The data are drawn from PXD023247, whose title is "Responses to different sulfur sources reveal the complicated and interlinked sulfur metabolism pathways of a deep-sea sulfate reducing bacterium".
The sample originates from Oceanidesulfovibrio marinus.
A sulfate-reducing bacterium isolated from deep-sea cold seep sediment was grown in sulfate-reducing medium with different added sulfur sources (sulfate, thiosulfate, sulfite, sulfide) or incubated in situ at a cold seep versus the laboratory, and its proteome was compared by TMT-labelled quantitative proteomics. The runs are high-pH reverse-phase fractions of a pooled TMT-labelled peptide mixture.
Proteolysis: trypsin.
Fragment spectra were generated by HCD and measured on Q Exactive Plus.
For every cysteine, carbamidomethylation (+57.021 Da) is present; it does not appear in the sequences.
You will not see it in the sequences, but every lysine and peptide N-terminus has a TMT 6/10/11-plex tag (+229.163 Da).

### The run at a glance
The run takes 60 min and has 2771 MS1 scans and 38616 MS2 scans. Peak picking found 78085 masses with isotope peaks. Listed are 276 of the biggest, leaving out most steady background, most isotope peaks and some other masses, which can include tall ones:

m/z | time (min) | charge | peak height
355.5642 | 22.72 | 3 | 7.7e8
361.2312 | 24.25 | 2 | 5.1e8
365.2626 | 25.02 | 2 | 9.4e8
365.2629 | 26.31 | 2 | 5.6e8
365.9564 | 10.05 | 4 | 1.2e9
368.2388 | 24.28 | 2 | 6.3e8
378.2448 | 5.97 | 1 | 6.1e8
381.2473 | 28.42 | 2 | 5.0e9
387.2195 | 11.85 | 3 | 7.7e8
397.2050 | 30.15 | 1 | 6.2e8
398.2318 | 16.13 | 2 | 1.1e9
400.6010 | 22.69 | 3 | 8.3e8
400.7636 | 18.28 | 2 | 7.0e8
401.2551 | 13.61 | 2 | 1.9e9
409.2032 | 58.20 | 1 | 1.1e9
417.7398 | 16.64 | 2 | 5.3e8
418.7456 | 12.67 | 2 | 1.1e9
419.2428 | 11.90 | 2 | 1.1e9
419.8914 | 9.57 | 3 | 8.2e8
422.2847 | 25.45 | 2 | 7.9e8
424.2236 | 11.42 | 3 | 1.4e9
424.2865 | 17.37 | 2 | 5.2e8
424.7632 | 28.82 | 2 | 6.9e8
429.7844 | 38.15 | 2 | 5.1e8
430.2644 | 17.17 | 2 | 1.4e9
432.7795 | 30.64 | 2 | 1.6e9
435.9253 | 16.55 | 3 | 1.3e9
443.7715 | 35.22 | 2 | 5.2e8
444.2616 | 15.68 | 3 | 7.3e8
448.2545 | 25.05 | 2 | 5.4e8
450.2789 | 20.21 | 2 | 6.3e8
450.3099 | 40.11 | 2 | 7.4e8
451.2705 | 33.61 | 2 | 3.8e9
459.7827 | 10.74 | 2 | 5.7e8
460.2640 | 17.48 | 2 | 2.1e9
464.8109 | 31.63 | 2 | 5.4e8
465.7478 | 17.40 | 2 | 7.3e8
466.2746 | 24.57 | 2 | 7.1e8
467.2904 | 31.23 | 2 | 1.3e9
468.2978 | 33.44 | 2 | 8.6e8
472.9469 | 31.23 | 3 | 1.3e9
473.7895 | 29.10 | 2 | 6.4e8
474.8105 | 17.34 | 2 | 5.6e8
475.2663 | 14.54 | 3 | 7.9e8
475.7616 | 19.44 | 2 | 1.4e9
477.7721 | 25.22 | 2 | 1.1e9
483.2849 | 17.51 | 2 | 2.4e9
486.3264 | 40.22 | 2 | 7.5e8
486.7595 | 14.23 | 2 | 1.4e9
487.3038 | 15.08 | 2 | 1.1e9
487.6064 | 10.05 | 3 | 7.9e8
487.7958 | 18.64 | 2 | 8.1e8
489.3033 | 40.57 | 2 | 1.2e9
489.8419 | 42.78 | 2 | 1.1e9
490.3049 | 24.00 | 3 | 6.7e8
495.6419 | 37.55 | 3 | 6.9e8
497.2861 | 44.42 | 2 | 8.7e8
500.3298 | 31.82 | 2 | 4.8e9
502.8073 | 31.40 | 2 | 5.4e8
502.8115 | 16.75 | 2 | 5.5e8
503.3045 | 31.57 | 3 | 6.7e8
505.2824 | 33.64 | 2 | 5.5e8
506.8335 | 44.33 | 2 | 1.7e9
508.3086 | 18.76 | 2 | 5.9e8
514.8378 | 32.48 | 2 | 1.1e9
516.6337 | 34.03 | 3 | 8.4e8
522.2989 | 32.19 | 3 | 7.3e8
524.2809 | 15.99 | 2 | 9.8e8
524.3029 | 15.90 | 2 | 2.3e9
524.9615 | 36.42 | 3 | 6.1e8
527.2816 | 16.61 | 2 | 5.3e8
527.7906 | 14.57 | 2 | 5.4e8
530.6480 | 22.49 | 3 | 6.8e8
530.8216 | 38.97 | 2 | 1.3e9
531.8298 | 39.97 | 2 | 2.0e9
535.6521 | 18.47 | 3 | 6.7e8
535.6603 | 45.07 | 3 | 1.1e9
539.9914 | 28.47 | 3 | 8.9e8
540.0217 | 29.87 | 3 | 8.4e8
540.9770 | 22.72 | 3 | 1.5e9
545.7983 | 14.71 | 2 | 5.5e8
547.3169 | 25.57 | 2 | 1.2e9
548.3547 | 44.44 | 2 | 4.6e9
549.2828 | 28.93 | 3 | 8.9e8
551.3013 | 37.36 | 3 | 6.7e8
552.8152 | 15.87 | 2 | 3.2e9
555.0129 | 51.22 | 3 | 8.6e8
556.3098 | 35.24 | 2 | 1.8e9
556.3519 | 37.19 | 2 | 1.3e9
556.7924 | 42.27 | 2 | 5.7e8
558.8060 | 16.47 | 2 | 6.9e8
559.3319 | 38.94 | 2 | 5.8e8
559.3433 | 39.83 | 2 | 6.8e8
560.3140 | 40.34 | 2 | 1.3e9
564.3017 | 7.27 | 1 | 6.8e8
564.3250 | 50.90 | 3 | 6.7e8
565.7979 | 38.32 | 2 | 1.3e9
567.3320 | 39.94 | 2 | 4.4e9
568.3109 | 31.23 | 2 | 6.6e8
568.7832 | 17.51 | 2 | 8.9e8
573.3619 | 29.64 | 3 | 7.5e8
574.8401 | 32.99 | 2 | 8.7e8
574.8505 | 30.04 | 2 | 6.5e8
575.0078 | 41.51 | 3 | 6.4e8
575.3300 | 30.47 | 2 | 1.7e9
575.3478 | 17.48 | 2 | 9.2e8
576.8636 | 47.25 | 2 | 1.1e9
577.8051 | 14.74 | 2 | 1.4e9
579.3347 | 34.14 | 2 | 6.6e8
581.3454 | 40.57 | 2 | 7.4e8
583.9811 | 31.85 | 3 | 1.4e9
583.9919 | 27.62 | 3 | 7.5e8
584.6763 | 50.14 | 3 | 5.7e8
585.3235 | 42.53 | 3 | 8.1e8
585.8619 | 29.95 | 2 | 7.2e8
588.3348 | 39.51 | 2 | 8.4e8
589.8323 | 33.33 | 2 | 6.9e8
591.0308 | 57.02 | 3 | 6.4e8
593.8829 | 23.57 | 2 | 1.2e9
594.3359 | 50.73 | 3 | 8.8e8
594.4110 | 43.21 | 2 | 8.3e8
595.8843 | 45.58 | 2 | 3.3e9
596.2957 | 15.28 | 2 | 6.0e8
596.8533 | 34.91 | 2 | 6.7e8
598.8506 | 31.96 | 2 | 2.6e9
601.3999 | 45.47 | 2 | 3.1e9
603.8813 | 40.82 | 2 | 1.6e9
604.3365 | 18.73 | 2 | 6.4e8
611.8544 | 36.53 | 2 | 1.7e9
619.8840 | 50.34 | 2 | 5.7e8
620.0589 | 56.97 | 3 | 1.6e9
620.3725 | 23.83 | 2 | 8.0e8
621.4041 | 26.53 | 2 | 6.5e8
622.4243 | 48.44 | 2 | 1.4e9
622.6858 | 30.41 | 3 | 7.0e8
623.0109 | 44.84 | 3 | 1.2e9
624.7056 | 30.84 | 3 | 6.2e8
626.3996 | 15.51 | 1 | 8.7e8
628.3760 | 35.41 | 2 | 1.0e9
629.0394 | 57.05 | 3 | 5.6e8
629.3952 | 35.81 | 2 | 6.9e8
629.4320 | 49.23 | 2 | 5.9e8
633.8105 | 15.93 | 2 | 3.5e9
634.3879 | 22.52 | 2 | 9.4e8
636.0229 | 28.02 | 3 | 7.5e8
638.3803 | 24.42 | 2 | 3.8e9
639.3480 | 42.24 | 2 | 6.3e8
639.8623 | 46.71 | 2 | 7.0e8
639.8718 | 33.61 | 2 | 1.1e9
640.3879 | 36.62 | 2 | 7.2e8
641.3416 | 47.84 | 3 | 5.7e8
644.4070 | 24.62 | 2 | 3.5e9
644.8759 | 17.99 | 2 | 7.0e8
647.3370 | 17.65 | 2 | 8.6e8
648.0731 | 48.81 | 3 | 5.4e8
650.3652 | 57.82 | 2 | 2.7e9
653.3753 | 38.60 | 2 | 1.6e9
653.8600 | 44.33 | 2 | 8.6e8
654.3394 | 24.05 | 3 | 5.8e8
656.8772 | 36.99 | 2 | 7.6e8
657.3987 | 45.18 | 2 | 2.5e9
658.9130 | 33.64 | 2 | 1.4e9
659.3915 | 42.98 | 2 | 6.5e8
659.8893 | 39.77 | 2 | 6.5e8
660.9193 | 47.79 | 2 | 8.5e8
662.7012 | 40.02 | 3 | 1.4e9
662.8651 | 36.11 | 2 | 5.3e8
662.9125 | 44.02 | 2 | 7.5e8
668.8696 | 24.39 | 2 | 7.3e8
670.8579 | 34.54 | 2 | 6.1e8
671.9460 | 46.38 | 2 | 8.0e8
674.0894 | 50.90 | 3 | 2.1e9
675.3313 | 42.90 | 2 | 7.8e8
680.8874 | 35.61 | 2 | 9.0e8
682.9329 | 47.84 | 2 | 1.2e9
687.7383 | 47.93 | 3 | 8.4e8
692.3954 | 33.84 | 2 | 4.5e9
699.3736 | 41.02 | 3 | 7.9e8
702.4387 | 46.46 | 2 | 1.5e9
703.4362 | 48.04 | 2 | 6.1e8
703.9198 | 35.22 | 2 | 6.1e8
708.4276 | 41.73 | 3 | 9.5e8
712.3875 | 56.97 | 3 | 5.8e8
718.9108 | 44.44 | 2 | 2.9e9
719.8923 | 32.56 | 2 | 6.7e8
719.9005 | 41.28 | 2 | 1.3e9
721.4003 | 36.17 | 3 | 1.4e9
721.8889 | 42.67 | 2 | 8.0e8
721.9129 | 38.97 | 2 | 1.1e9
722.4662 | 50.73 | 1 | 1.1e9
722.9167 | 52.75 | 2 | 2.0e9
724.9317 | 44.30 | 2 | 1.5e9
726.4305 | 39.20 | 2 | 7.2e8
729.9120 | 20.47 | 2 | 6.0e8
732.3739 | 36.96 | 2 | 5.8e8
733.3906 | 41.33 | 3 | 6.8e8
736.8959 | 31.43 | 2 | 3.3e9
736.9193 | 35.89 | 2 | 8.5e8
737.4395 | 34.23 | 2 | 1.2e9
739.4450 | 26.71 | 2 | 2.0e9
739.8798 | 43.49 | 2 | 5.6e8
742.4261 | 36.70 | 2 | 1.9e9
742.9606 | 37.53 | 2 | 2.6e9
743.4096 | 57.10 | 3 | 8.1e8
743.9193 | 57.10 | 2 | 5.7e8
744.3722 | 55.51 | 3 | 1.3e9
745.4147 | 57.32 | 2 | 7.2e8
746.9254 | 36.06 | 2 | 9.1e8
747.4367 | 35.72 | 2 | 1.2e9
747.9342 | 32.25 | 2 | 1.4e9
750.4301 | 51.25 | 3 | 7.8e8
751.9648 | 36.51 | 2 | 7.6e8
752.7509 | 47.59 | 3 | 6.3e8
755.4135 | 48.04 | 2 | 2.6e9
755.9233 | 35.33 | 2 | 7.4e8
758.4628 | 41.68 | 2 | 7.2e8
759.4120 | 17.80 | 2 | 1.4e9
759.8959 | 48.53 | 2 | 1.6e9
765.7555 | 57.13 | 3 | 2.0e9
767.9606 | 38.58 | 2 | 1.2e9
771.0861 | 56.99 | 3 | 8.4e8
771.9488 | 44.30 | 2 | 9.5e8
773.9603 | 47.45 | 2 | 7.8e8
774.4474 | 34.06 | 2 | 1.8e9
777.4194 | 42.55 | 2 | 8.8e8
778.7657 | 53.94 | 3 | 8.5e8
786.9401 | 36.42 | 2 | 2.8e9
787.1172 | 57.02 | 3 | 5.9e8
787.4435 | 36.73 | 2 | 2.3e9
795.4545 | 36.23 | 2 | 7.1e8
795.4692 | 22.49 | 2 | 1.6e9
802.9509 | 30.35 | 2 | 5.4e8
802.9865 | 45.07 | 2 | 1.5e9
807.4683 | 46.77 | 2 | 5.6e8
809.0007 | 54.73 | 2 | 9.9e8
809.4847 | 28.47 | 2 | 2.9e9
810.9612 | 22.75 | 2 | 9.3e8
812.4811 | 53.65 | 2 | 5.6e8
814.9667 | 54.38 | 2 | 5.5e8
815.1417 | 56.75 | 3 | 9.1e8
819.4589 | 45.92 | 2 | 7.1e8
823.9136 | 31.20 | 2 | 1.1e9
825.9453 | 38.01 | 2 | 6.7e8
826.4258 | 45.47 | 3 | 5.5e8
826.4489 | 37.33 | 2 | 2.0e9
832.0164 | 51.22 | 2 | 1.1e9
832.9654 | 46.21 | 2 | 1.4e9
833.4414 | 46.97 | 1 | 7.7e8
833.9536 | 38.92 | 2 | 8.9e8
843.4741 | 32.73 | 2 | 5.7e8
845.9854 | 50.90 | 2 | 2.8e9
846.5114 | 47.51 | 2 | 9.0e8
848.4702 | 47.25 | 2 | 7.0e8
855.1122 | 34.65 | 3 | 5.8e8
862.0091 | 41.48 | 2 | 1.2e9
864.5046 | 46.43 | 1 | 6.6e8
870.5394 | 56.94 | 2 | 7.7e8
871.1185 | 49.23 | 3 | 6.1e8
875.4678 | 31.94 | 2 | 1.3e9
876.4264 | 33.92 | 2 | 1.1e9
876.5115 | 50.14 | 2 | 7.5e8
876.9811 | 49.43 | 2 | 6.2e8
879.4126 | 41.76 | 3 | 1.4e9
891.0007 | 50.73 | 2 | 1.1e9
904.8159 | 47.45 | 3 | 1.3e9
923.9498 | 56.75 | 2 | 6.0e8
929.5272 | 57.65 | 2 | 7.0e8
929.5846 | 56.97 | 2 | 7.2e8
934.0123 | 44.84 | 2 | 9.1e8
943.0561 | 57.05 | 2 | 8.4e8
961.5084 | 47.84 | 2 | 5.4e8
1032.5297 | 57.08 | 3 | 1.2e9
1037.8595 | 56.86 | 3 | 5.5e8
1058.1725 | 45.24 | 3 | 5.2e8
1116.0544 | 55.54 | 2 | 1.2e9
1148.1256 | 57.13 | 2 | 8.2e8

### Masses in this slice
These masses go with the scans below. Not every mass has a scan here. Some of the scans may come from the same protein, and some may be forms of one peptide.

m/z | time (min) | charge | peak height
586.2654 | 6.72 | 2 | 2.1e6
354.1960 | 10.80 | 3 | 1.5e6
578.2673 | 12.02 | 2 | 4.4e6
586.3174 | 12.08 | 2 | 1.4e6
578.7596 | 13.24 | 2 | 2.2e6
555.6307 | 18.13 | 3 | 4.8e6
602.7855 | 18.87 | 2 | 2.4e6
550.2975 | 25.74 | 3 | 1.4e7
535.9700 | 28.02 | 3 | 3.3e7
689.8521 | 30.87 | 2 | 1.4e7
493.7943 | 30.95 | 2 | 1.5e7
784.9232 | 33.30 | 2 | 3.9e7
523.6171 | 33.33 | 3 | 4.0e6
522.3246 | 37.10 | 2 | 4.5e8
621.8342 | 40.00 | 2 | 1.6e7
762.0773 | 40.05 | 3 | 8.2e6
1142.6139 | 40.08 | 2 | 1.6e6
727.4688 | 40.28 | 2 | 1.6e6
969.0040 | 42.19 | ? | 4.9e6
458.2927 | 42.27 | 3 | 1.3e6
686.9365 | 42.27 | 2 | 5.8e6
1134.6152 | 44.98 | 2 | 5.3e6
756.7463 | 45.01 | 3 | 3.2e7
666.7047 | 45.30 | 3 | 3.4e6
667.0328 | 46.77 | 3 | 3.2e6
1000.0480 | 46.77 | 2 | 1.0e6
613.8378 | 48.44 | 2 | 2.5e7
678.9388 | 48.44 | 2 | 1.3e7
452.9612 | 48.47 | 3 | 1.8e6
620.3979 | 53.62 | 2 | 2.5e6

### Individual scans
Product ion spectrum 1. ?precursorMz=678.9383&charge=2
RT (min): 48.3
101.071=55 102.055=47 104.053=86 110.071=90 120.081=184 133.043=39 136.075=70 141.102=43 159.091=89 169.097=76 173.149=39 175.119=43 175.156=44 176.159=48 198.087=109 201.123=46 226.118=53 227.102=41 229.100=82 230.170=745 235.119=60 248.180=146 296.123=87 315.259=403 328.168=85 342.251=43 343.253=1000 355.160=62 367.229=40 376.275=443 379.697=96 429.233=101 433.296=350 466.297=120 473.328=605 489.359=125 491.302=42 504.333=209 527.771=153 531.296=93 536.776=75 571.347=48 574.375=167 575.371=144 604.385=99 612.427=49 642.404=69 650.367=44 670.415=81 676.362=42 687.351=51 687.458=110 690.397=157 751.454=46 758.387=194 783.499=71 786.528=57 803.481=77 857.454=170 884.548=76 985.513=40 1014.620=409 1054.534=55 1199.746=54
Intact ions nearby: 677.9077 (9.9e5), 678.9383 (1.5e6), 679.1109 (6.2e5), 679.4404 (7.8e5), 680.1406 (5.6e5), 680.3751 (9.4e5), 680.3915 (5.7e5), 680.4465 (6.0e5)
Peak identities: y1 +K at 376.275 | y2 +P at 473.328 | y3 +T at 574.375 | y4 +L at 687.458 | y5 +V at 786.528 | y7 +PM at 1014.620 | b1 +L at 343.253 | b3 +PM at 571.347 | b4 +V at 670.415 | b5 +L at 783.499 | b6 +T at 884.548 | a1 at 315.259 | int PM at 229.100 | int PMV at 328.168 | imm(M) at 104.053 | cleaved tag at 230.170
ID: LPMVLTPK, 99%
Source protein: Sulfotransferase family protein (E8L03_10145, A0ABX6NGU7)

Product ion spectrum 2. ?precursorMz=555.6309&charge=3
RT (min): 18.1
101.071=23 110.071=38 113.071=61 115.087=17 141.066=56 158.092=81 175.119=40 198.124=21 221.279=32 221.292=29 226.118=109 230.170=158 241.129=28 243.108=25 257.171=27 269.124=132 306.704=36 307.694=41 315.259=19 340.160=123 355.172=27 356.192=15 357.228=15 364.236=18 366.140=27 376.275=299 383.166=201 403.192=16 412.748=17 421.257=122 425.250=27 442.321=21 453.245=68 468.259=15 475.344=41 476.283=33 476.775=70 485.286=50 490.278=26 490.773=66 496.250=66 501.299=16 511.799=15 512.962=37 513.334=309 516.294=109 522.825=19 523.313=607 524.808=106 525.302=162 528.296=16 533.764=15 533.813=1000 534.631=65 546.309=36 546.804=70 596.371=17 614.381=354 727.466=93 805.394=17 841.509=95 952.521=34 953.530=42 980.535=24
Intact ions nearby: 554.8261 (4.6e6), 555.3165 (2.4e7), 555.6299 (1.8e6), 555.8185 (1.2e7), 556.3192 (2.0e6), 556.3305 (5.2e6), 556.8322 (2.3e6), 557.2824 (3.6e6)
Peak identities: y1 +K at 376.275 | y2 +V at 475.344 | y3++ +H at 306.704 | y4++ +T at 357.228 | b5 at 805.394 | imm(H) at 110.071 | cleaved tag at 230.170
ID: M(+15.99)DEAIM(+15.99)THVK, 90%
Source protein: Cell shape-determining protein MreB (mreB, A0A6P1ZK34)

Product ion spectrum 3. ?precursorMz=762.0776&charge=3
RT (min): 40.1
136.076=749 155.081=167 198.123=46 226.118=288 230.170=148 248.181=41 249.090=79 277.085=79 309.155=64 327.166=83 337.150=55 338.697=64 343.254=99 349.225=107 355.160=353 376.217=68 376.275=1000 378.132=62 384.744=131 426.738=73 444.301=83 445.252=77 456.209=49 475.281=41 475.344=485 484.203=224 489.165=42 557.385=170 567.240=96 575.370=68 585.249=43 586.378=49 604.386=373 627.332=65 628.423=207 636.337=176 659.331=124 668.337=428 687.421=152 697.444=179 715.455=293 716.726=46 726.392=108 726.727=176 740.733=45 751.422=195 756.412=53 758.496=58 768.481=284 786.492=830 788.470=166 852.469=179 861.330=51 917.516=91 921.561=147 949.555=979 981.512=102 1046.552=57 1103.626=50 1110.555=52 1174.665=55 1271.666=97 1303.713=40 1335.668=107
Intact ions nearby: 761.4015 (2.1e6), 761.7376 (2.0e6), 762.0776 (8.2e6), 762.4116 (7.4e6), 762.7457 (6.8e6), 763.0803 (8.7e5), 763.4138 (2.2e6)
Peak identities: y1 +K at 376.275 | y2 +V at 475.344 | y3 +E at 604.386 | y4 +M(+15.99) at 751.422 | y4++ at 376.217 | y5 +T at 852.469 | y5++ at 426.738 | y6 +E at 981.512 | y7 +E at 1110.555 | y10 +PGA at 1335.668 | y10++ at 668.337 | b1 +I at 343.254 | b2 +T at 444.301 | b3 +I at 557.385 | b4 +A at 628.423 | b5 +S at 715.455 | b6 +A at 786.492 | b7 +Y at 949.555 | b9 +PG at 1103.626 | b10 +A at 1174.665 | b11 +E at 1303.713 | y3-H2O at 586.378 | y4-CH4SO at 687.421 | y5-CH4SO at 788.470 | y6-CH4SO at 917.516 | y7-CH4SO at 1046.552 | y10-CH4SO at 1271.666 | y10-CH4SO++ at 636.337 | y10-H2O++ at 659.331 | b5-H2O at 697.444 | b6-H2O at 768.481 | a6 at 758.496 | a7 at 921.561 | int PG at 155.081 | int PGA at 226.118 | int TM(+15.99) at 249.090 | int M(+15.99)E at 277.085 | int PGAE at 355.160 | int ETM(+15.99) at 378.132 | int PGAEE at 484.203 | int PGAEET at 585.249 | imm(Y) at 136.076 | cleaved tag at 230.170
ID: ITIASAYPGAEETM(+15.99)EVK, 99%
Source protein: Cell shape-determining protein MreB (mreB, A0A6P1ZK34)

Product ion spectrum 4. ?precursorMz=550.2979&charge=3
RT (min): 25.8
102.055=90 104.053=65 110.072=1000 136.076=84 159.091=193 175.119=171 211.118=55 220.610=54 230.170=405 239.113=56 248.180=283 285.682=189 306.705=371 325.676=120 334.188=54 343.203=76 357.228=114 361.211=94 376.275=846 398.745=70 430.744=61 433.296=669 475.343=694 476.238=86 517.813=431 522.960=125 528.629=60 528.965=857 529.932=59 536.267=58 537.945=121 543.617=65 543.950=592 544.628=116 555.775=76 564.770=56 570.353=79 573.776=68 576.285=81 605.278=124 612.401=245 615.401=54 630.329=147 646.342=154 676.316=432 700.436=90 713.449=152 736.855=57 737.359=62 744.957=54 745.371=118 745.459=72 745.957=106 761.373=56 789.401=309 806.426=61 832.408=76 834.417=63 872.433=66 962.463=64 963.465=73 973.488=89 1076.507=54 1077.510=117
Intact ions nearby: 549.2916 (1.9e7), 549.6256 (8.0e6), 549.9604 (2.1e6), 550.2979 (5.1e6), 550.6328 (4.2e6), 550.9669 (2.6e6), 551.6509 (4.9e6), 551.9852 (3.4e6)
Against scan 2, the neutral mass is about 16.00 Da lighter. Shared peaks include scan 2's y1, y2, y3++ and y4++. Moved by the same mass: that scan's b5 to 789.401.
Peak identities: y1 +K at 376.275 | y2 +V at 475.343 | y3 +H at 612.401 | y3++ at 306.705 | y4 +T at 713.449 | y4++ at 357.228 | y5++ +M(+15.99) at 430.744 | b1 +M at 361.211 | b2 +D at 476.238 | b3 +E at 605.278 | b4 +A at 676.316 | b5 +I at 789.401 | y5-CH4SO++ at 398.745 | b6-CH4SO at 872.433 | b7-CH4SO at 973.488 | p-CH4SO+++ at 528.965 | int TH-CO at 211.118 | int TH at 239.113 | imm(E) at 102.055 | imm(M) at 104.053 | imm(H) at 110.072 | cleaved tag at 230.170
ID: MDEAIM(+15.99)THVK, 99%
Source protein: Cell shape-determining protein MreB (mreB, A0A6P1ZK34)

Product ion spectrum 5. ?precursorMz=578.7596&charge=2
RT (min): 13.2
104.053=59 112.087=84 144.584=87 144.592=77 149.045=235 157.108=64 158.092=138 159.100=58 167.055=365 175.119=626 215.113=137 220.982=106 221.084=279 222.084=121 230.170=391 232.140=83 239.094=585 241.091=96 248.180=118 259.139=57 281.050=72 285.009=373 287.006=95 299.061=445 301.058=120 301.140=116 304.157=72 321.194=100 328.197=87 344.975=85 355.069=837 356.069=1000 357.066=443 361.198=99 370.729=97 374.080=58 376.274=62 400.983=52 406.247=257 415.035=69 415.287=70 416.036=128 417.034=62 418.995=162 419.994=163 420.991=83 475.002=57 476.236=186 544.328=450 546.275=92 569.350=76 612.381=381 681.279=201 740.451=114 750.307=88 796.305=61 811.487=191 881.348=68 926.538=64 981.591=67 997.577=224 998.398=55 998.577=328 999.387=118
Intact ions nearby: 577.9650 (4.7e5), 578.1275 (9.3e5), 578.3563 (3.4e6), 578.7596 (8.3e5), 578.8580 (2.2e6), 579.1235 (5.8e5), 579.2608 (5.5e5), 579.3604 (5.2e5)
Peak identities: y1 +R at 175.119 | y5 at 681.279 | y6 +N(+0.98) at 796.305 | b2 +MN(+0.98) at 476.236 | b4 +NC at 750.307 | b5 +M at 881.348 | y1-H2O at 157.108 | y1-NH3 at 158.092 | y2-NH3 at 259.139 | imm(M) at 104.053 | imm(R-NH3) at 112.087 | cleaved tag at 230.170
ID: MN(+0.98)NCMTR, 85%; none of these, 15%
Source protein: Sulfotransferase family protein (E8L03_10145, A0ABX6NGU7)

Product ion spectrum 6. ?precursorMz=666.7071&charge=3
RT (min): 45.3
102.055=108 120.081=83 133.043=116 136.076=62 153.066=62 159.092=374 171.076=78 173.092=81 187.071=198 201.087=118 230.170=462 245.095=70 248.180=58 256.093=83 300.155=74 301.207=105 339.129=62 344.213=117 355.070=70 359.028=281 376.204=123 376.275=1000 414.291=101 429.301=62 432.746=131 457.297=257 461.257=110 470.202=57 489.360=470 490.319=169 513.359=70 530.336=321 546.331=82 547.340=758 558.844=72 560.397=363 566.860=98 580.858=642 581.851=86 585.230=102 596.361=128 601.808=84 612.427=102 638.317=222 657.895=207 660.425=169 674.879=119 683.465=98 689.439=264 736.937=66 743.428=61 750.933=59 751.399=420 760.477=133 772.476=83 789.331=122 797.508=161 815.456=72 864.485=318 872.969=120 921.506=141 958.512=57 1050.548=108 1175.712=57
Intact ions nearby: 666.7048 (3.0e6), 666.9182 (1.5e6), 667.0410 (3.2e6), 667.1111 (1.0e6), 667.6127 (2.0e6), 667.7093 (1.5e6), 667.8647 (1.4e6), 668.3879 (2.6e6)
Peak identities: y1 +K at 376.275 | y2 +I at 489.360 | y3 +A at 560.397 | y4 +E at 689.439 | y5 +A at 760.477 | b3 +YNM at 638.317 | b4 +L at 751.399 | b5 +I at 864.485 | b6 +G at 921.506 | b7 +E at 1050.548 | int IGE at 300.155 | imm(E) at 102.055 | imm(Y) at 136.076 | cleaved tag at 230.170
ID: YNMLIGESTAEAIK, 99%
Source protein: Cell shape-determining protein MreB (mreB, A0A6P1ZK34)
Probably co-isolated: VALVANPM(+15.99)GGTFGYK (3+, m/z 667.04): b3 at 513.359 | y3 at 596.361 | b4 at 612.427 | b5 at 683.465 | y4 at 743.428 | b6 at 797.508

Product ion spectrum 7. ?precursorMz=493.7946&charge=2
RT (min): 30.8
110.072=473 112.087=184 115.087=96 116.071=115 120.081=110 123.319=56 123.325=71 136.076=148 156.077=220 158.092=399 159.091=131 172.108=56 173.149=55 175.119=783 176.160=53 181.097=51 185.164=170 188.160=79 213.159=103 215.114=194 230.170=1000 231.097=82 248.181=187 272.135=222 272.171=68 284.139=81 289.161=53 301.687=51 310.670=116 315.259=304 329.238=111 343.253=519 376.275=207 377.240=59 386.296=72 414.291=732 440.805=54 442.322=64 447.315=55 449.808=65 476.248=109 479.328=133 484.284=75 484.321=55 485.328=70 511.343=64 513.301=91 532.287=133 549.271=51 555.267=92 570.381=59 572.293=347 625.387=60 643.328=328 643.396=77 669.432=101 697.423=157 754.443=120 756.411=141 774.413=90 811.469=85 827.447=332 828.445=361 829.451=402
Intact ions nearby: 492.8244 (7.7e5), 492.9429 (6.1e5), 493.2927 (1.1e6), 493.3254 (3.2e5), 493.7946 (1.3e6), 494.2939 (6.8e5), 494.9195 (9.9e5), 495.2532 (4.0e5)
Peak identities: y1 +R at 175.119 | y3 +GG at 289.161 | y5 +PW at 572.293 | y6 +A at 643.328 | b1 +L at 343.253 | b2 +A at 414.291 | b3 +P at 511.343 | b4 +W at 697.423 | b5 +G at 754.443 | b6 +G at 811.469 | y1-NH3 at 158.092 | y2-NH3 at 215.114 | y3-NH3 at 272.135 | y5-NH3 at 555.267 | a1 at 315.259 | a2 at 386.296 | a4 at 669.432 | p-H2O++ at 484.284 | int PW at 284.139 | imm(R-NH3) at 112.087 | imm(W) at 159.091 | cleaved tag at 230.170
ID: LAPWGGR with an M+1 precursor, 98%
Source protein: Ribosomal RNA small subunit methyltransferase H (rsmH, A0ABX6NKR9)

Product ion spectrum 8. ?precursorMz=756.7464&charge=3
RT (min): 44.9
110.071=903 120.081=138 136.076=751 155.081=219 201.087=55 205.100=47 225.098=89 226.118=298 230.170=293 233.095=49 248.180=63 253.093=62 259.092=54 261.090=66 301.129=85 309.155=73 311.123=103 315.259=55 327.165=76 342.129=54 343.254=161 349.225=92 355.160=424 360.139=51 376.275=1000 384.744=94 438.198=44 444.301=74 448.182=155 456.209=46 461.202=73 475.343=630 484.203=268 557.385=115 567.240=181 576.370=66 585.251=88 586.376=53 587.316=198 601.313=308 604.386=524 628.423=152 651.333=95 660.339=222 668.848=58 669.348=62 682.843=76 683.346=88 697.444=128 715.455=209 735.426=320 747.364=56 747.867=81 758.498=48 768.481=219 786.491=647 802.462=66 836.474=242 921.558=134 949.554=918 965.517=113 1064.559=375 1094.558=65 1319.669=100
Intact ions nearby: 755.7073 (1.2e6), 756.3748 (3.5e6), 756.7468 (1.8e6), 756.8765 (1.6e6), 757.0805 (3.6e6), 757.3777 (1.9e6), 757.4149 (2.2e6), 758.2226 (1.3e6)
Compared with scan 3, the neutral mass is about 15.99 Da lighter. Recurring here: scan 3's b3, b4, b5, b6, b7, y1, y2 and y3. Shifted by that mass: that scan's y4 to 735.426, y5 to 836.474, y6 to 965.517, y7 to 1094.558, y10 to 1319.669.
Peak identities: y1 +K at 376.275 | y2 +V at 475.343 | y3 +E at 604.386 | y4 +M at 735.426 | y5 +T at 836.474 | y6 +E at 965.517 | y7 +E at 1094.558 | y10 +PGA at 1319.669 | y10++ at 660.339 | b1 +I at 343.254 | b2 +T at 444.301 | b3 +I at 557.385 | b4 +A at 628.423 | b5 +S at 715.455 | b6 +A at 786.491 | b7 +Y at 949.554 | y3-H2O at 586.376 | y10-H2O++ at 651.333 | b5-H2O at 697.444 | b6-H2O at 768.481 | a1 at 315.259 | a6 at 758.498 | a7 at 921.558 | int PG at 155.081 | int AE at 201.087 | int TM-CO at 205.100 | int PGA at 226.118 | int TM at 233.095 | int EE at 259.092 | int ME at 261.090 | int EET-H2O at 342.129 | int PGAE at 355.160 | int EET at 360.139 | int TMEV at 461.202 | int PGAEE at 484.203 | int PGAEET at 585.251 | imm(Y) at 136.076 | cleaved tag at 230.170
ID: ITIASAYPGAEETMEVK, 99%
Source protein: Cell shape-determining protein MreB (mreB, A0A6P1ZK34)

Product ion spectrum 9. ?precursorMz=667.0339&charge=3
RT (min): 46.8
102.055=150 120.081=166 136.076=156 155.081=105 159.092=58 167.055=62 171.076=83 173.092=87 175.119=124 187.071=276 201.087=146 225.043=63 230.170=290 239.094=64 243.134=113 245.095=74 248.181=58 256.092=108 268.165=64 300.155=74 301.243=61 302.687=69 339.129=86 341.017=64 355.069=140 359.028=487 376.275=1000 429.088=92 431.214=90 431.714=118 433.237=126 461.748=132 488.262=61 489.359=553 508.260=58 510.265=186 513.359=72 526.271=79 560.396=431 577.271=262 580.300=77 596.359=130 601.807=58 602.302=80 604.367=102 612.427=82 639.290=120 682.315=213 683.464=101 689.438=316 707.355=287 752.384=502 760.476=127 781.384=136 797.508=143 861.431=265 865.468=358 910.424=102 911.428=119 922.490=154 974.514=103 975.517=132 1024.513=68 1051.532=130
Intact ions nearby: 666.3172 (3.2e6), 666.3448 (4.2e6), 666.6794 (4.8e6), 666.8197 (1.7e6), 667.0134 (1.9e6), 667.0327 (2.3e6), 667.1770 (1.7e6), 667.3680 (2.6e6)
Compared with scan 6, the neutral mass is about 0.98 Da heavier. Recurring here: scan 6's y1, y2, y3, y4 and y5. Shifted by that mass: scan 6's b4 to 752.384, b5 to 865.468, b6 to 922.490, b7 to 1051.532.
Peak identities: y1 +K at 376.275 | y2 +I at 489.359 | y3 +A at 560.396 | y4 +E at 689.438 | y5 +A at 760.476 | b2 +YN(+0.98) at 508.260 | b4 +ML at 752.384 | b5 +I at 865.468 | b6 +G at 922.490 | b7 +E at 1051.532 | int IGE at 300.155 | imm(E) at 102.055 | imm(Y) at 136.076 | cleaved tag at 230.170
ID: YN(+0.98)MLIGESTAEAIK, 98%
Source protein: Cell shape-determining protein MreB (mreB, A0A6P1ZK34)

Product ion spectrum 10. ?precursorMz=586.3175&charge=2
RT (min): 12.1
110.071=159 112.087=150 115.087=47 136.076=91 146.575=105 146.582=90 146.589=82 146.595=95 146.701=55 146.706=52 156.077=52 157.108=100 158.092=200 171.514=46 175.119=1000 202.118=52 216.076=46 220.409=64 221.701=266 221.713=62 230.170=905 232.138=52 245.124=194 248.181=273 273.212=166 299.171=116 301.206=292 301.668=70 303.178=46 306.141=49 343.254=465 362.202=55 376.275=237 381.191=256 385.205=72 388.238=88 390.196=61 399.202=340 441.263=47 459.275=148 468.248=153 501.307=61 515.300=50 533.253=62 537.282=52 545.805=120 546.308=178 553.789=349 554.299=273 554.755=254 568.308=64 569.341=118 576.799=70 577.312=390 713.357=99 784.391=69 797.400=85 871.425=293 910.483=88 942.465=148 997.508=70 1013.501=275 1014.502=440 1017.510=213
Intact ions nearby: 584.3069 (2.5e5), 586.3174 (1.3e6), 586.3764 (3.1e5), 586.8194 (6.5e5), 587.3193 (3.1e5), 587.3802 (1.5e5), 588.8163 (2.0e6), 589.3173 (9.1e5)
Peak identities: -
ID: no reliable match

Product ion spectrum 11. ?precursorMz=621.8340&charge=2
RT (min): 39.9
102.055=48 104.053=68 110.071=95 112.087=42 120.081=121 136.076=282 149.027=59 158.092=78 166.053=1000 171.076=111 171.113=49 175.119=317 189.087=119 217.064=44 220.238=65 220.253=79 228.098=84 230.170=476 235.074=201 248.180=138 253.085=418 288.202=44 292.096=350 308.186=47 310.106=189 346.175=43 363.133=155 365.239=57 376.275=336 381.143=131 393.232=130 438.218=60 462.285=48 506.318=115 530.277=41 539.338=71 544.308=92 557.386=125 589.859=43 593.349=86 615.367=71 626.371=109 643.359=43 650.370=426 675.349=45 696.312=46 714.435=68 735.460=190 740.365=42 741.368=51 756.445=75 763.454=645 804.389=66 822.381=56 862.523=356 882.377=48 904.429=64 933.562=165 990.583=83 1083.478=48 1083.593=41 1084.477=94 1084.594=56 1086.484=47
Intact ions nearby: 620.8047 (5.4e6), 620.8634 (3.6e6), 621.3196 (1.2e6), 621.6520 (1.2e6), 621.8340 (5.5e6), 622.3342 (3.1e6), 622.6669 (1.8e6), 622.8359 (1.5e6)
Peak identities: y1 +M(+15.99) at 166.053 | y2 +S at 253.085 | y3 +G at 310.106 | y4 +A at 381.143 | b1 +Y at 393.232 | b2 +L at 506.318 | b3 +S at 593.349 | b4 +G at 650.370 | b5 +I at 763.454 | b6 +V at 862.523 | b7 +A at 933.562 | b8 +G at 990.583 | y1-CH4SO at 102.055 | y2-CH4SO at 189.087 | y2-H2O at 235.074 | y3-H2O at 292.096 | y4-H2O at 363.133 | a1 at 365.239 | a5 at 735.460 | int GI at 171.113 | imm(M) at 104.053 | imm(Y) at 136.076 | cleaved tag at 230.170
ID: YLSGIVAGSM(+15.99), 99%
Source protein: BMP family ABC transporter substrate-binding protein (DQK91_01575, A0A6P1ZQ49)

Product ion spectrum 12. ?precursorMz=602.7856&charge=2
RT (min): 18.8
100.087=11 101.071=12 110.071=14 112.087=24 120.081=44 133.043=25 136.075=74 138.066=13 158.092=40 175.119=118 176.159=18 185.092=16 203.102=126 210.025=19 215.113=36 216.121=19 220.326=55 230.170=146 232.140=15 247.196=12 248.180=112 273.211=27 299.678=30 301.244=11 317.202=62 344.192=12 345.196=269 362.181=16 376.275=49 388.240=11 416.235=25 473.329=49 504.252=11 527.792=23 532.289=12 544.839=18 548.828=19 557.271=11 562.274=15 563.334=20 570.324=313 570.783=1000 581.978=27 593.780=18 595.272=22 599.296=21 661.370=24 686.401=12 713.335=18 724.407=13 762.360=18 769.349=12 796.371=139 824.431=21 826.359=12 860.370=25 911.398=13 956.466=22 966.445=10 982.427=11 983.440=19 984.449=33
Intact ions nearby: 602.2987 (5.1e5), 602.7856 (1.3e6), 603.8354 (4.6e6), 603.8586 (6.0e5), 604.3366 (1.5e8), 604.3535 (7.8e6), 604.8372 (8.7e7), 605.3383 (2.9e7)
Peak identities: y1 +R at 175.119 | y2 +G at 232.140 | y6 at 713.335 | y7 +M(+15.99) at 860.370 | b1 +N(+0.98) at 345.196 | b5 at 826.359 | y1-NH3 at 158.092 | y2-NH3 at 215.113 | y3-NH3 at 362.181 | y7-CH4SO at 796.371 | b4-CH4SO at 599.296 | b5-CH4SO at 762.360 | b7-CH4SO at 966.445 | a1 at 317.202 | p-CH4SO++ at 570.783 | p-H2O++ at 593.780 | imm(R-NH3) at 112.087 | imm(F) at 120.081 | imm(Y) at 136.075 | cleaved tag at 230.170
ID: N(+0.98)M(+15.99)GNYFGR, 99%
Source protein: BMP family ABC transporter substrate-binding protein (DQK91_01575, A0A6P1ZQ49)

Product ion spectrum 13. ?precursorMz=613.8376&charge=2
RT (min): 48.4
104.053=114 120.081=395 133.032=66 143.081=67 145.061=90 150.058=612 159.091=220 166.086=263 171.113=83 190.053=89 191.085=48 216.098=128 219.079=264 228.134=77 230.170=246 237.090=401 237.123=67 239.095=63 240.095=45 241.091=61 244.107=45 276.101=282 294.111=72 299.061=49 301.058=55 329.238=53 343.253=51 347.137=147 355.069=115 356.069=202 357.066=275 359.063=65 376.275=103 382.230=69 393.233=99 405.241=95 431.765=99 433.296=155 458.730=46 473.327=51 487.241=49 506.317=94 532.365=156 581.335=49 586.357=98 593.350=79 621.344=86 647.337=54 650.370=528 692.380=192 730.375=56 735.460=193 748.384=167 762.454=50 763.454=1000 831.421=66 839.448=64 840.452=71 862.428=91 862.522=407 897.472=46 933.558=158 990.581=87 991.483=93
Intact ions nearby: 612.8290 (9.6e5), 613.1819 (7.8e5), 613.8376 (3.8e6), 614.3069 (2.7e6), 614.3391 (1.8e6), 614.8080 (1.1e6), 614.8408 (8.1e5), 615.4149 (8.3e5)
Against scan 11, the neutral mass is about 15.99 Da lighter. Shared peaks include scan 11's b1, b2, b3, b4, b5, b6, b7 and b8. Shifted by that mass: scan 11's y1 to 150.058, y2 to 237.090, y3 to 294.111.
Peak identities: y1 +M at 150.058 | y2 +S at 237.090 | y3 +G at 294.111 | b1 +Y at 393.233 | b2 +L at 506.317 | b3 +S at 593.350 | b4 +G at 650.370 | b5 +I at 763.454 | b6 +V at 862.522 | b7 +A at 933.558 | b8 +G at 990.581 | y2-H2O at 219.079 | y3-H2O at 276.101 | y4-H2O at 347.137 | a5 at 735.460 | int SG at 145.061 | int GI at 171.113 | int AGS at 216.098 | int VAG at 228.134 | imm(M) at 104.053 | cleaved tag at 230.170
ID: YLSGIVAGSM, 99%
Source protein: BMP family ABC transporter substrate-binding protein (DQK91_01575, A0A6P1ZQ49)

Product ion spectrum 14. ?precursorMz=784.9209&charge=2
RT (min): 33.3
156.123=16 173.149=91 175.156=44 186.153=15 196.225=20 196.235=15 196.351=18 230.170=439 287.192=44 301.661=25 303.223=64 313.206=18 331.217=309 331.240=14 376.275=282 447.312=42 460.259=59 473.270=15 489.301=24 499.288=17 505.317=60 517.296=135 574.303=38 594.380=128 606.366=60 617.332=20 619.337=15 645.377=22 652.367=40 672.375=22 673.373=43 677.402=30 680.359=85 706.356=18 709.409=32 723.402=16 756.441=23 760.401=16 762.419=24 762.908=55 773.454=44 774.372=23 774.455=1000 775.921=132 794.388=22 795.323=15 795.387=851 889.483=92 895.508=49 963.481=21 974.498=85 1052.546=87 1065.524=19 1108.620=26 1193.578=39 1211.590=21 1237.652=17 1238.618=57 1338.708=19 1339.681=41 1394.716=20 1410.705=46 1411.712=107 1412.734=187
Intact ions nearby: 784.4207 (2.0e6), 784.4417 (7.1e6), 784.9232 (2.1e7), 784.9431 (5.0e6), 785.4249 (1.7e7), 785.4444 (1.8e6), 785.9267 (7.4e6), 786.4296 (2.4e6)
Peak identities: y1 +K at 376.275 | y2 +E at 505.317 | y3 +T at 606.366 | y4 +A at 677.402 | y5 +P at 774.455 | y6 +D at 889.483 | y7 +Y at 1052.546 | y8 +W at 1238.618 | b1 +T at 331.217 | b2 +W at 517.296 | b3 +Y at 680.359 | b4 +D at 795.387 | b6 +PA at 963.481 | y5-H2O at 756.441 | b2-H2O at 499.288 | a1 at 303.223 | a2 at 489.301 | a3 at 652.367 | p-H2O++ at 775.921 | cleaved tag at 230.170
ID: TWYDPATEK, 99%
Source protein: BMP family ABC transporter substrate-binding protein (DQK91_01575, A0A6P1ZQ49)

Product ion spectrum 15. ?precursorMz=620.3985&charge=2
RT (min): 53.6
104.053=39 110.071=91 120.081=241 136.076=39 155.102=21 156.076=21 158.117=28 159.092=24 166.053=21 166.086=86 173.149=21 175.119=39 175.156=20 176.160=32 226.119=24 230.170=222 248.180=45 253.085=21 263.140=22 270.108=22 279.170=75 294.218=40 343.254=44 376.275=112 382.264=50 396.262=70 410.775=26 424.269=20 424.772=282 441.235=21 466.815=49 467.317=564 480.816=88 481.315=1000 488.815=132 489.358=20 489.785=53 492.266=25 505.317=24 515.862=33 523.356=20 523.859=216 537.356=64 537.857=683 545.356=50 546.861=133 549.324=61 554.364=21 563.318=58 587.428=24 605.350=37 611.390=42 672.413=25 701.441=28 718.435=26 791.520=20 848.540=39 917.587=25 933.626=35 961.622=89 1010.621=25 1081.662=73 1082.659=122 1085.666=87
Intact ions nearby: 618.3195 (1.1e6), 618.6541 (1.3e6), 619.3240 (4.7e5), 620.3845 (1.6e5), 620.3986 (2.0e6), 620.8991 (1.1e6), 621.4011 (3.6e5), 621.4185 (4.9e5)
Peak identities: y1 +F at 166.086 | y2 +I at 279.170 | b1 +K at 587.428 | b3 +GF at 791.520 | b4 +G at 848.540 | b4++ at 424.772 | b5 +L at 961.622 | b5++ at 481.315 | b6++ +I at 537.857 | a5 at 933.626 | p-H2O++ at 611.390 | imm(F) at 120.081 | cleaved tag at 230.170
ID: KGFGLIF, 90%
Source protein: BMP family ABC transporter substrate-binding protein (DQK91_01575, A0A6P1ZQ49)

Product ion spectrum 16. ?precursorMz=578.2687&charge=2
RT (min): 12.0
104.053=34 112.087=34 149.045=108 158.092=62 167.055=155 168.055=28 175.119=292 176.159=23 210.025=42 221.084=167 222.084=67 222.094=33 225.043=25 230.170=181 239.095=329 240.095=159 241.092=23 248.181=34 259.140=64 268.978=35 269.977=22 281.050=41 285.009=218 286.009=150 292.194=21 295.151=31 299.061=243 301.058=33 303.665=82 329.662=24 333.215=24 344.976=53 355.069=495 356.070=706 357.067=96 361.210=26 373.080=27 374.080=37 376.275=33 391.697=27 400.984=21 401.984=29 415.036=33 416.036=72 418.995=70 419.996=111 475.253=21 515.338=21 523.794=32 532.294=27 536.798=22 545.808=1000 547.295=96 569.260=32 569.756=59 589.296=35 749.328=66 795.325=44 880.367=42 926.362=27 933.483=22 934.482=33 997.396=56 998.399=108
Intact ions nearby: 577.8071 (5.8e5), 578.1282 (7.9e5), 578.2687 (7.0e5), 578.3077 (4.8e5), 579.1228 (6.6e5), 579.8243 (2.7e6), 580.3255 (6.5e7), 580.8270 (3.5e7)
Compared with scan 5, the neutral mass is about 0.98 Da lighter. Shared peaks include scan 5's y1. Shifted by that mass: scan 5's b2 to 475.253, b4 to 749.328, b5 to 880.367, y6 to 795.325.
Peak identities: y1 +R at 175.119 | y6 at 795.325 | b1 +M at 361.210 | b2 +N at 475.253 | b3 +N at 589.296 | b4 +C at 749.328 | b5 +M at 880.367 | y1-NH3 at 158.092 | y2-NH3 at 259.140 | a1 at 333.215 | p-H2O++ at 569.260 | p-NH3++ at 569.756 | imm(M) at 104.053 | imm(R-NH3) at 112.087 | cleaved tag at 230.170
ID: MNNCMTR, 90%
Source protein: Sulfotransferase family protein (E8L03_10145, A0ABX6NGU7)

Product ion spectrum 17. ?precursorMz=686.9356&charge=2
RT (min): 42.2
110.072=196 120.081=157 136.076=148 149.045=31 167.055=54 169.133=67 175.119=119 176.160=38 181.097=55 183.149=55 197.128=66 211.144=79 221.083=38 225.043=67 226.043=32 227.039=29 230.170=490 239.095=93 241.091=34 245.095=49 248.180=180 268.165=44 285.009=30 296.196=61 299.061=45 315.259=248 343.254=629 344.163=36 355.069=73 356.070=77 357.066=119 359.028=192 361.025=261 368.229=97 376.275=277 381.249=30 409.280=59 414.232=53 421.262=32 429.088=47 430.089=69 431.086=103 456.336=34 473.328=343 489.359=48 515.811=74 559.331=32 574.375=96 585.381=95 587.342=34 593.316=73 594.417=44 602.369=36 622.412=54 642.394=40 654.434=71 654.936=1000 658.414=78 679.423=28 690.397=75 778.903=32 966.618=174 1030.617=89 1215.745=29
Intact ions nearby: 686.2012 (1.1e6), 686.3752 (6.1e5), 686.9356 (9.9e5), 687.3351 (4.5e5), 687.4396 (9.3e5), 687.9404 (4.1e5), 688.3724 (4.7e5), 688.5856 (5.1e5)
Compared with scan 1, this peptide measures about 15.99 Da heavier. Shared peaks include scan 1's b1, y1, y2 and y3. Shifted by that mass: that scan's b3 to 587.342, y7 to 1030.617.
Peak identities: y1 +K at 376.275 | y2 +P at 473.328 | y3 +T at 574.375 | y7 at 1030.617 | y7++ at 515.811 | b1 +L at 343.254 | b3 +PM(+15.99) at 587.342 | y7-CH4SO at 966.618 | b4-CH4SO at 622.412 | a1 at 315.259 | p-CH4SO++ at 654.936 | int PM(+15.99)V at 344.163 | cleaved tag at 230.170
ID: LPM(+15.99)VLTPK, 98%
Source protein: Sulfotransferase family protein (E8L03_10145, A0ABX6NGU7)

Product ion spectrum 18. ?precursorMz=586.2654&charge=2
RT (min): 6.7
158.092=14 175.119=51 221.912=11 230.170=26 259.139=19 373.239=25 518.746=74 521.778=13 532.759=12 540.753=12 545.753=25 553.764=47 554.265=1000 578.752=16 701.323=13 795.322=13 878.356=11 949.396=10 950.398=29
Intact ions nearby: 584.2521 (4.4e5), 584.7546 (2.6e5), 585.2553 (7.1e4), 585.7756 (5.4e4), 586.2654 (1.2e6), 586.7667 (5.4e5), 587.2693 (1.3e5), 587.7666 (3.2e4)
Peak identities: y1 +R at 175.119 | y6 at 795.322 | y1-NH3 at 158.092 | y2-NH3 at 259.139 | b4-CH4SO at 701.323 | b5-H2O at 878.356 | p-CH4SO++ at 554.265 | cleaved tag at 230.170
ID: M(+15.99)NNCMTR, 90%
Source protein: Sulfotransferase family protein (E8L03_10145, A0ABX6NGU7)

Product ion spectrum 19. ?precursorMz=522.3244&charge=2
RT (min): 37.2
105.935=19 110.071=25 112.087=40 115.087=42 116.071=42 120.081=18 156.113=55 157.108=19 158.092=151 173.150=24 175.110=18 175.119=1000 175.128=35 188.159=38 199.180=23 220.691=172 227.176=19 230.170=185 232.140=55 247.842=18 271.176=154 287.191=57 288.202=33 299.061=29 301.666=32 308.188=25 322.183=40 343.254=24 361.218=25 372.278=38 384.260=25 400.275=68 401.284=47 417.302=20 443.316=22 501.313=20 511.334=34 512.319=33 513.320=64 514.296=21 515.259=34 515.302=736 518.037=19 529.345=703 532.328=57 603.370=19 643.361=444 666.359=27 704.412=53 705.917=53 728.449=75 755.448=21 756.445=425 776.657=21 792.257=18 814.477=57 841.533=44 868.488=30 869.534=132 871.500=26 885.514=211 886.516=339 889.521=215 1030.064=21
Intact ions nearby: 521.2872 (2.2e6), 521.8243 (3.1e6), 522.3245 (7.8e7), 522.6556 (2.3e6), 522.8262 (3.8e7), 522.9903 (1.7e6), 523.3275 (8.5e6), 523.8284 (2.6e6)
Peak identities: y1 +R at 175.119 | y2 +L at 288.202 | y3 +L at 401.284 | y4 +Q at 529.345 | b1 +G at 287.191 | b2 +L at 400.275 | b3 +D at 515.302 | b4 +Q at 643.361 | b5 +L at 756.445 | b6 +L at 869.534 | y1-H2O at 157.108 | y1-NH3 at 158.092 | y2-NH3 at 271.176 | y3-NH3 at 384.260 | y4-H2O at 511.334 | y4-NH3 at 512.319 | a2 at 372.278 | a5 at 728.449 | a6 at 841.533 | p-H2O++ at 513.320 | int LL-CO at 199.180 | int LL at 227.176 | imm(R-NH3) at 112.087 | cleaved tag at 230.170
ID: GLDQLLR, 90%
Source protein: Cell shape-determining protein MreB (mreB, A0A6P1ZK34)

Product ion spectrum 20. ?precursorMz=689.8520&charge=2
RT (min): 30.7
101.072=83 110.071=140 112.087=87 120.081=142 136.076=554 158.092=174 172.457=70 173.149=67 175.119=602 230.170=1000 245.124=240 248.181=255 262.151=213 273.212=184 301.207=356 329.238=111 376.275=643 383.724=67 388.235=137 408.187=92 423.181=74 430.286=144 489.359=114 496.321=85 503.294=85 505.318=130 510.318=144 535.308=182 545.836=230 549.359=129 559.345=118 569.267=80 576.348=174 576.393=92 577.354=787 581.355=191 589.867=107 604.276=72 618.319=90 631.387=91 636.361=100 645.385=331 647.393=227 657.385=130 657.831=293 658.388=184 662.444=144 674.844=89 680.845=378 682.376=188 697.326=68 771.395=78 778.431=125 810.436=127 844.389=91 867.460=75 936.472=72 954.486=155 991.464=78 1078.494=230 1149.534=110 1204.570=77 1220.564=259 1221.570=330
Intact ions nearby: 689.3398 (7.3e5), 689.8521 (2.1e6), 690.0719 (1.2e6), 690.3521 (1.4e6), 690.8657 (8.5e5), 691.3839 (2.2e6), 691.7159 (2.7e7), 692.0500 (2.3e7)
Peak identities: y1 +R at 175.119 | y2 +S at 262.151 | y5 +GSY at 569.267 | y6 +Q at 697.326 | y7 +F at 844.389 | y8 +F at 991.464 | y9 +S at 1078.494 | b1 +A at 301.207 | b2 +S at 388.235 | b3 +F at 535.308 | b4 +F at 682.376 | b5 +Q at 810.436 | b6 +G at 867.460 | b7 +S at 954.486 | y1-NH3 at 158.092 | y2-NH3 at 245.124 | y3-NH3 at 408.187 | b7-H2O at 936.472 | a1 at 273.212 | p-H2O++ at 680.845 | imm(Q) at 101.072 | imm(R-NH3) at 112.087 | imm(F) at 120.081 | imm(Y) at 136.076 | cleaved tag at 230.170
ID: ASFFQGSYSR, 99%
Source protein: Ribosomal RNA small subunit methyltransferase H (rsmH, A0ABX6NKR9)

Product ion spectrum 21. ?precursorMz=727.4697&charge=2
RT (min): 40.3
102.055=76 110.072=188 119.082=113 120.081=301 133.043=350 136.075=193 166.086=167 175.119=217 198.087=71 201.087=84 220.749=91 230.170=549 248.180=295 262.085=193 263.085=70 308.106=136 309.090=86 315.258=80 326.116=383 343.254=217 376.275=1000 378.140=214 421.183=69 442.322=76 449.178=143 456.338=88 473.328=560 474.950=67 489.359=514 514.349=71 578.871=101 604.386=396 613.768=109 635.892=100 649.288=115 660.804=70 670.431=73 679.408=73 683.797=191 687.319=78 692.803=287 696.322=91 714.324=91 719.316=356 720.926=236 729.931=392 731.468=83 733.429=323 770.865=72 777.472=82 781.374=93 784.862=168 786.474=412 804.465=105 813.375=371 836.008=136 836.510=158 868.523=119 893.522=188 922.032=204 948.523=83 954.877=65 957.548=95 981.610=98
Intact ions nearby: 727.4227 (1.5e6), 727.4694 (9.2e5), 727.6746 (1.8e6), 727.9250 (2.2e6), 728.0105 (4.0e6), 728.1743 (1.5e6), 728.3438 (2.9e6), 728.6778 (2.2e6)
Peak identities: y1 +K at 376.275 | y2 +P at 473.328 | b1 +L at 343.254 | b2 +I at 456.338 | b4 +FQ at 731.468 | b5 +H at 868.523 | b6 +I at 981.610 | a1 at 315.258 | imm(H) at 110.072 | imm(F) at 120.081 | cleaved tag at 230.170
ID: LIFQHIPK, 99%
Source protein: Sulfotransferase family protein (E8L03_10145, A0ABX6NGU7)

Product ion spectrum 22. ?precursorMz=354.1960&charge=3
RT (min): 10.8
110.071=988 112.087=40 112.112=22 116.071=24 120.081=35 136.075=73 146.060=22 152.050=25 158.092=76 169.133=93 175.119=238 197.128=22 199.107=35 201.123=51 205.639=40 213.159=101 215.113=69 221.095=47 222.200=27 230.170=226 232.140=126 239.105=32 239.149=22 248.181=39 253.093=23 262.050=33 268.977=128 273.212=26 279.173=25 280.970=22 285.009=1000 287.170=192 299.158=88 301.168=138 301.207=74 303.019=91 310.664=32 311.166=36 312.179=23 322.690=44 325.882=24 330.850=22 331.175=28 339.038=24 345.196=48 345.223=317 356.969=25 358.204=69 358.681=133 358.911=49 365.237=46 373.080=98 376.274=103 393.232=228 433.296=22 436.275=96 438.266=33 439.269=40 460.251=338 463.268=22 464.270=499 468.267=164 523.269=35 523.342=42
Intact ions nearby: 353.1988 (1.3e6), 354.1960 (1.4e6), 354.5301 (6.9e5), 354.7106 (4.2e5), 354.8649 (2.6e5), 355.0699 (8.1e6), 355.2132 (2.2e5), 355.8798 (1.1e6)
Peak identities: y1 +R at 175.119 | y2 +G at 232.140 | y3 +L at 345.223 | y4 +D at 460.251 | y5++ +H at 299.158 | b1 +Y at 393.232 | b2 +A at 464.270 | b3++ +H at 301.168 | b4++ +D at 358.681 | y1-NH3 at 158.092 | y2-NH3 at 215.113 | a1 at 365.237 | a2 at 436.275 | int HD at 253.093 | imm(H) at 110.071 | imm(R-NH3) at 112.087 | imm(Y) at 136.075 | cleaved tag at 230.170
ID: YAHDLGR, 99%
Source protein: BMP family ABC transporter substrate-binding protein (DQK91_01575, A0A6P1ZQ49)

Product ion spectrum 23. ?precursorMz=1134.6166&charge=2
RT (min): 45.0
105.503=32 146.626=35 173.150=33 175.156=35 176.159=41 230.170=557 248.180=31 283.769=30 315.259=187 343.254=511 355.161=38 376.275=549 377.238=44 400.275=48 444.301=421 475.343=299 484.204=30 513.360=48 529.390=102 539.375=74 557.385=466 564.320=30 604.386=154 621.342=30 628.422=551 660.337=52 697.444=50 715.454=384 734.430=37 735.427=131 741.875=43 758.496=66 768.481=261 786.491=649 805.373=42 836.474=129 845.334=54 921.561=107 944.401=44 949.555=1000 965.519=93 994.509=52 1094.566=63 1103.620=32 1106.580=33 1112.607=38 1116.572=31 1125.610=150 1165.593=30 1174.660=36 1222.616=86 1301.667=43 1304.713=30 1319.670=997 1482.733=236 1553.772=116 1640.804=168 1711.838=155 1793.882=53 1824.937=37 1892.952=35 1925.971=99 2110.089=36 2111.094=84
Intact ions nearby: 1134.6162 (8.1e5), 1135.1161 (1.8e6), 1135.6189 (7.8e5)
The same neutral mass as scan 8, at another charge and at about the same time. The peaks in common include that scan's y2, y3, y4, y5, y6, y7, y10 and y10++.
Peak identities: y1 +K at 376.275 | y2 +V at 475.343 | y3 +E at 604.386 | y4 +M at 735.427 | y5 +T at 836.474 | y6 +E at 965.519 | y7 +E at 1094.566 | y8 +A at 1165.593 | y9 +G at 1222.616 | y10 +P at 1319.670 | y10++ at 660.337 | y11 +Y at 1482.733 | y11++ at 741.875 | y12 +A at 1553.772 | y13 +S at 1640.804 | y14 +A at 1711.838 | y15 +I at 1824.937 | y16 +T at 1925.971 | b1 +I at 343.254 | b2 +T at 444.301 | b3 +I at 557.385 | b4 +A at 628.422 | b5 +S at 715.454 | b6 +A at 786.491 | b7 +Y at 949.555 | b9 +PG at 1103.620 | b10 +A at 1174.660 | b15 at 1793.882 | b16 +V at 1892.952 | y10-H2O at 1301.667 | b3-H2O at 539.375 | b5-H2O at 697.444 | b6-H2O at 768.481 | a1 at 315.259 | a3 at 529.390 | a6 at 758.496 | a7 at 921.561 | p-H2O++ at 1125.610 | int PGAE at 355.161 | int PGAEE at 484.204 | cleaved tag at 230.170
ID: ITIASAYPGAEETMEVK, 99%
Source protein: Cell shape-determining protein MreB (mreB, A0A6P1ZK34)

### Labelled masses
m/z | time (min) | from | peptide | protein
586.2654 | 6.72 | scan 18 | M(+15.99)NNCMTR | Sulfotransferase family protein (A0ABX6NGU7)
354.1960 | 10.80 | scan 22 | YAHDLGR | BMP family ABC transporter substrate-binding protein (A0A6P1ZQ49)
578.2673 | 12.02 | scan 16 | MNNCMTR | Sulfotransferase family protein (A0ABX6NGU7)
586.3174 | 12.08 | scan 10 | unassigned | -
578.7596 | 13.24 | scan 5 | MN(+0.98)NCMTR | Sulfotransferase family protein (A0ABX6NGU7)
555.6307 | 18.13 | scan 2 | M(+15.99)DEAIM(+15.99)THVK | mreB
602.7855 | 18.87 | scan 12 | N(+0.98)M(+15.99)GNYFGR | BMP family ABC transporter substrate-binding protein (A0A6P1ZQ49)
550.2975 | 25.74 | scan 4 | MDEAIM(+15.99)THVK | mreB
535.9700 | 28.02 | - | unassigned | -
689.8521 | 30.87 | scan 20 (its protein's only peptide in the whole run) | ASFFQGSYSR | rsmH (rests on one peptide)
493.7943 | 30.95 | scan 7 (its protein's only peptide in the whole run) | LAPWGGR with an M+1 precursor | rsmH (rests on one peptide)
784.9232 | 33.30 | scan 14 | TWYDPATEK | BMP family ABC transporter substrate-binding protein (A0A6P1ZQ49)
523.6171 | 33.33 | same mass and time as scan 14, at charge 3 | TWYDPATEK | BMP family ABC transporter substrate-binding protein (A0A6P1ZQ49)
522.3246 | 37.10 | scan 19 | GLDQLLR | mreB
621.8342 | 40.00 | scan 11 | YLSGIVAGSM(+15.99) | BMP family ABC transporter substrate-binding protein (A0A6P1ZQ49)
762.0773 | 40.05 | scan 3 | ITIASAYPGAEETM(+15.99)EVK | mreB
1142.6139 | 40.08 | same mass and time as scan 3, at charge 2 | ITIASAYPGAEETM(+15.99)EVK | mreB
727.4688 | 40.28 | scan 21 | LIFQHIPK | Sulfotransferase family protein (A0ABX6NGU7)
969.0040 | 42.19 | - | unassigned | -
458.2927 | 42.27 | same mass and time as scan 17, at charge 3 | LPM(+15.99)VLTPK | Sulfotransferase family protein (A0ABX6NGU7)
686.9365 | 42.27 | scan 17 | LPM(+15.99)VLTPK | Sulfotransferase family protein (A0ABX6NGU7)
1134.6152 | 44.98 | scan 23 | ITIASAYPGAEETMEVK | mreB
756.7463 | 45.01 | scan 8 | ITIASAYPGAEETMEVK | mreB
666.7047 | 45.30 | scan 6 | YNMLIGESTAEAIK | mreB
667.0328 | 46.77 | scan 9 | YN(+0.98)MLIGESTAEAIK | mreB
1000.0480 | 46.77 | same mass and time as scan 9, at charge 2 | YN(+0.98)MLIGESTAEAIK | mreB
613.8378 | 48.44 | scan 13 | YLSGIVAGSM | BMP family ABC transporter substrate-binding protein (A0A6P1ZQ49)
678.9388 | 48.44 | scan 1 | LPMVLTPK | Sulfotransferase family protein (A0ABX6NGU7)
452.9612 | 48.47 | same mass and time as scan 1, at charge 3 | LPMVLTPK | Sulfotransferase family protein (A0ABX6NGU7)
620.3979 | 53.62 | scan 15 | KGFGLIF | BMP family ABC transporter substrate-binding protein (A0A6P1ZQ49)

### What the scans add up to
- Scans 1, 5, 16, 17, 18 and 21: 3 peptides of Sulfotransferase family protein (E8L03_10145, A0ABX6NGU7). These scans cover residues 5-12, 122-128 and 227-234 of its 238 residues.
- Scans 2, 3, 4, 6, 8, 9, 19 and 23: 4 peptides of Cell shape-determining protein MreB (mreB, A0A6P1ZK34). These scans cover residues 195-204, 207-237 and 302-308 of its 345 residues.
- Scans 7 and 20: 2 peptides of Ribosomal RNA small subunit methyltransferase H (rsmH, A0ABX6NKR9). These scans cover residues 79-95 of its 330 residues.
- Scans 11, 12, 13, 14, 15 and 22: 5 peptides of BMP family ABC transporter substrate-binding protein (DQK91_01575, A0A6P1ZQ49). These scans cover residues 46-52, 85-91, 124-131, 137-146 and 190-198 of its 356 residues.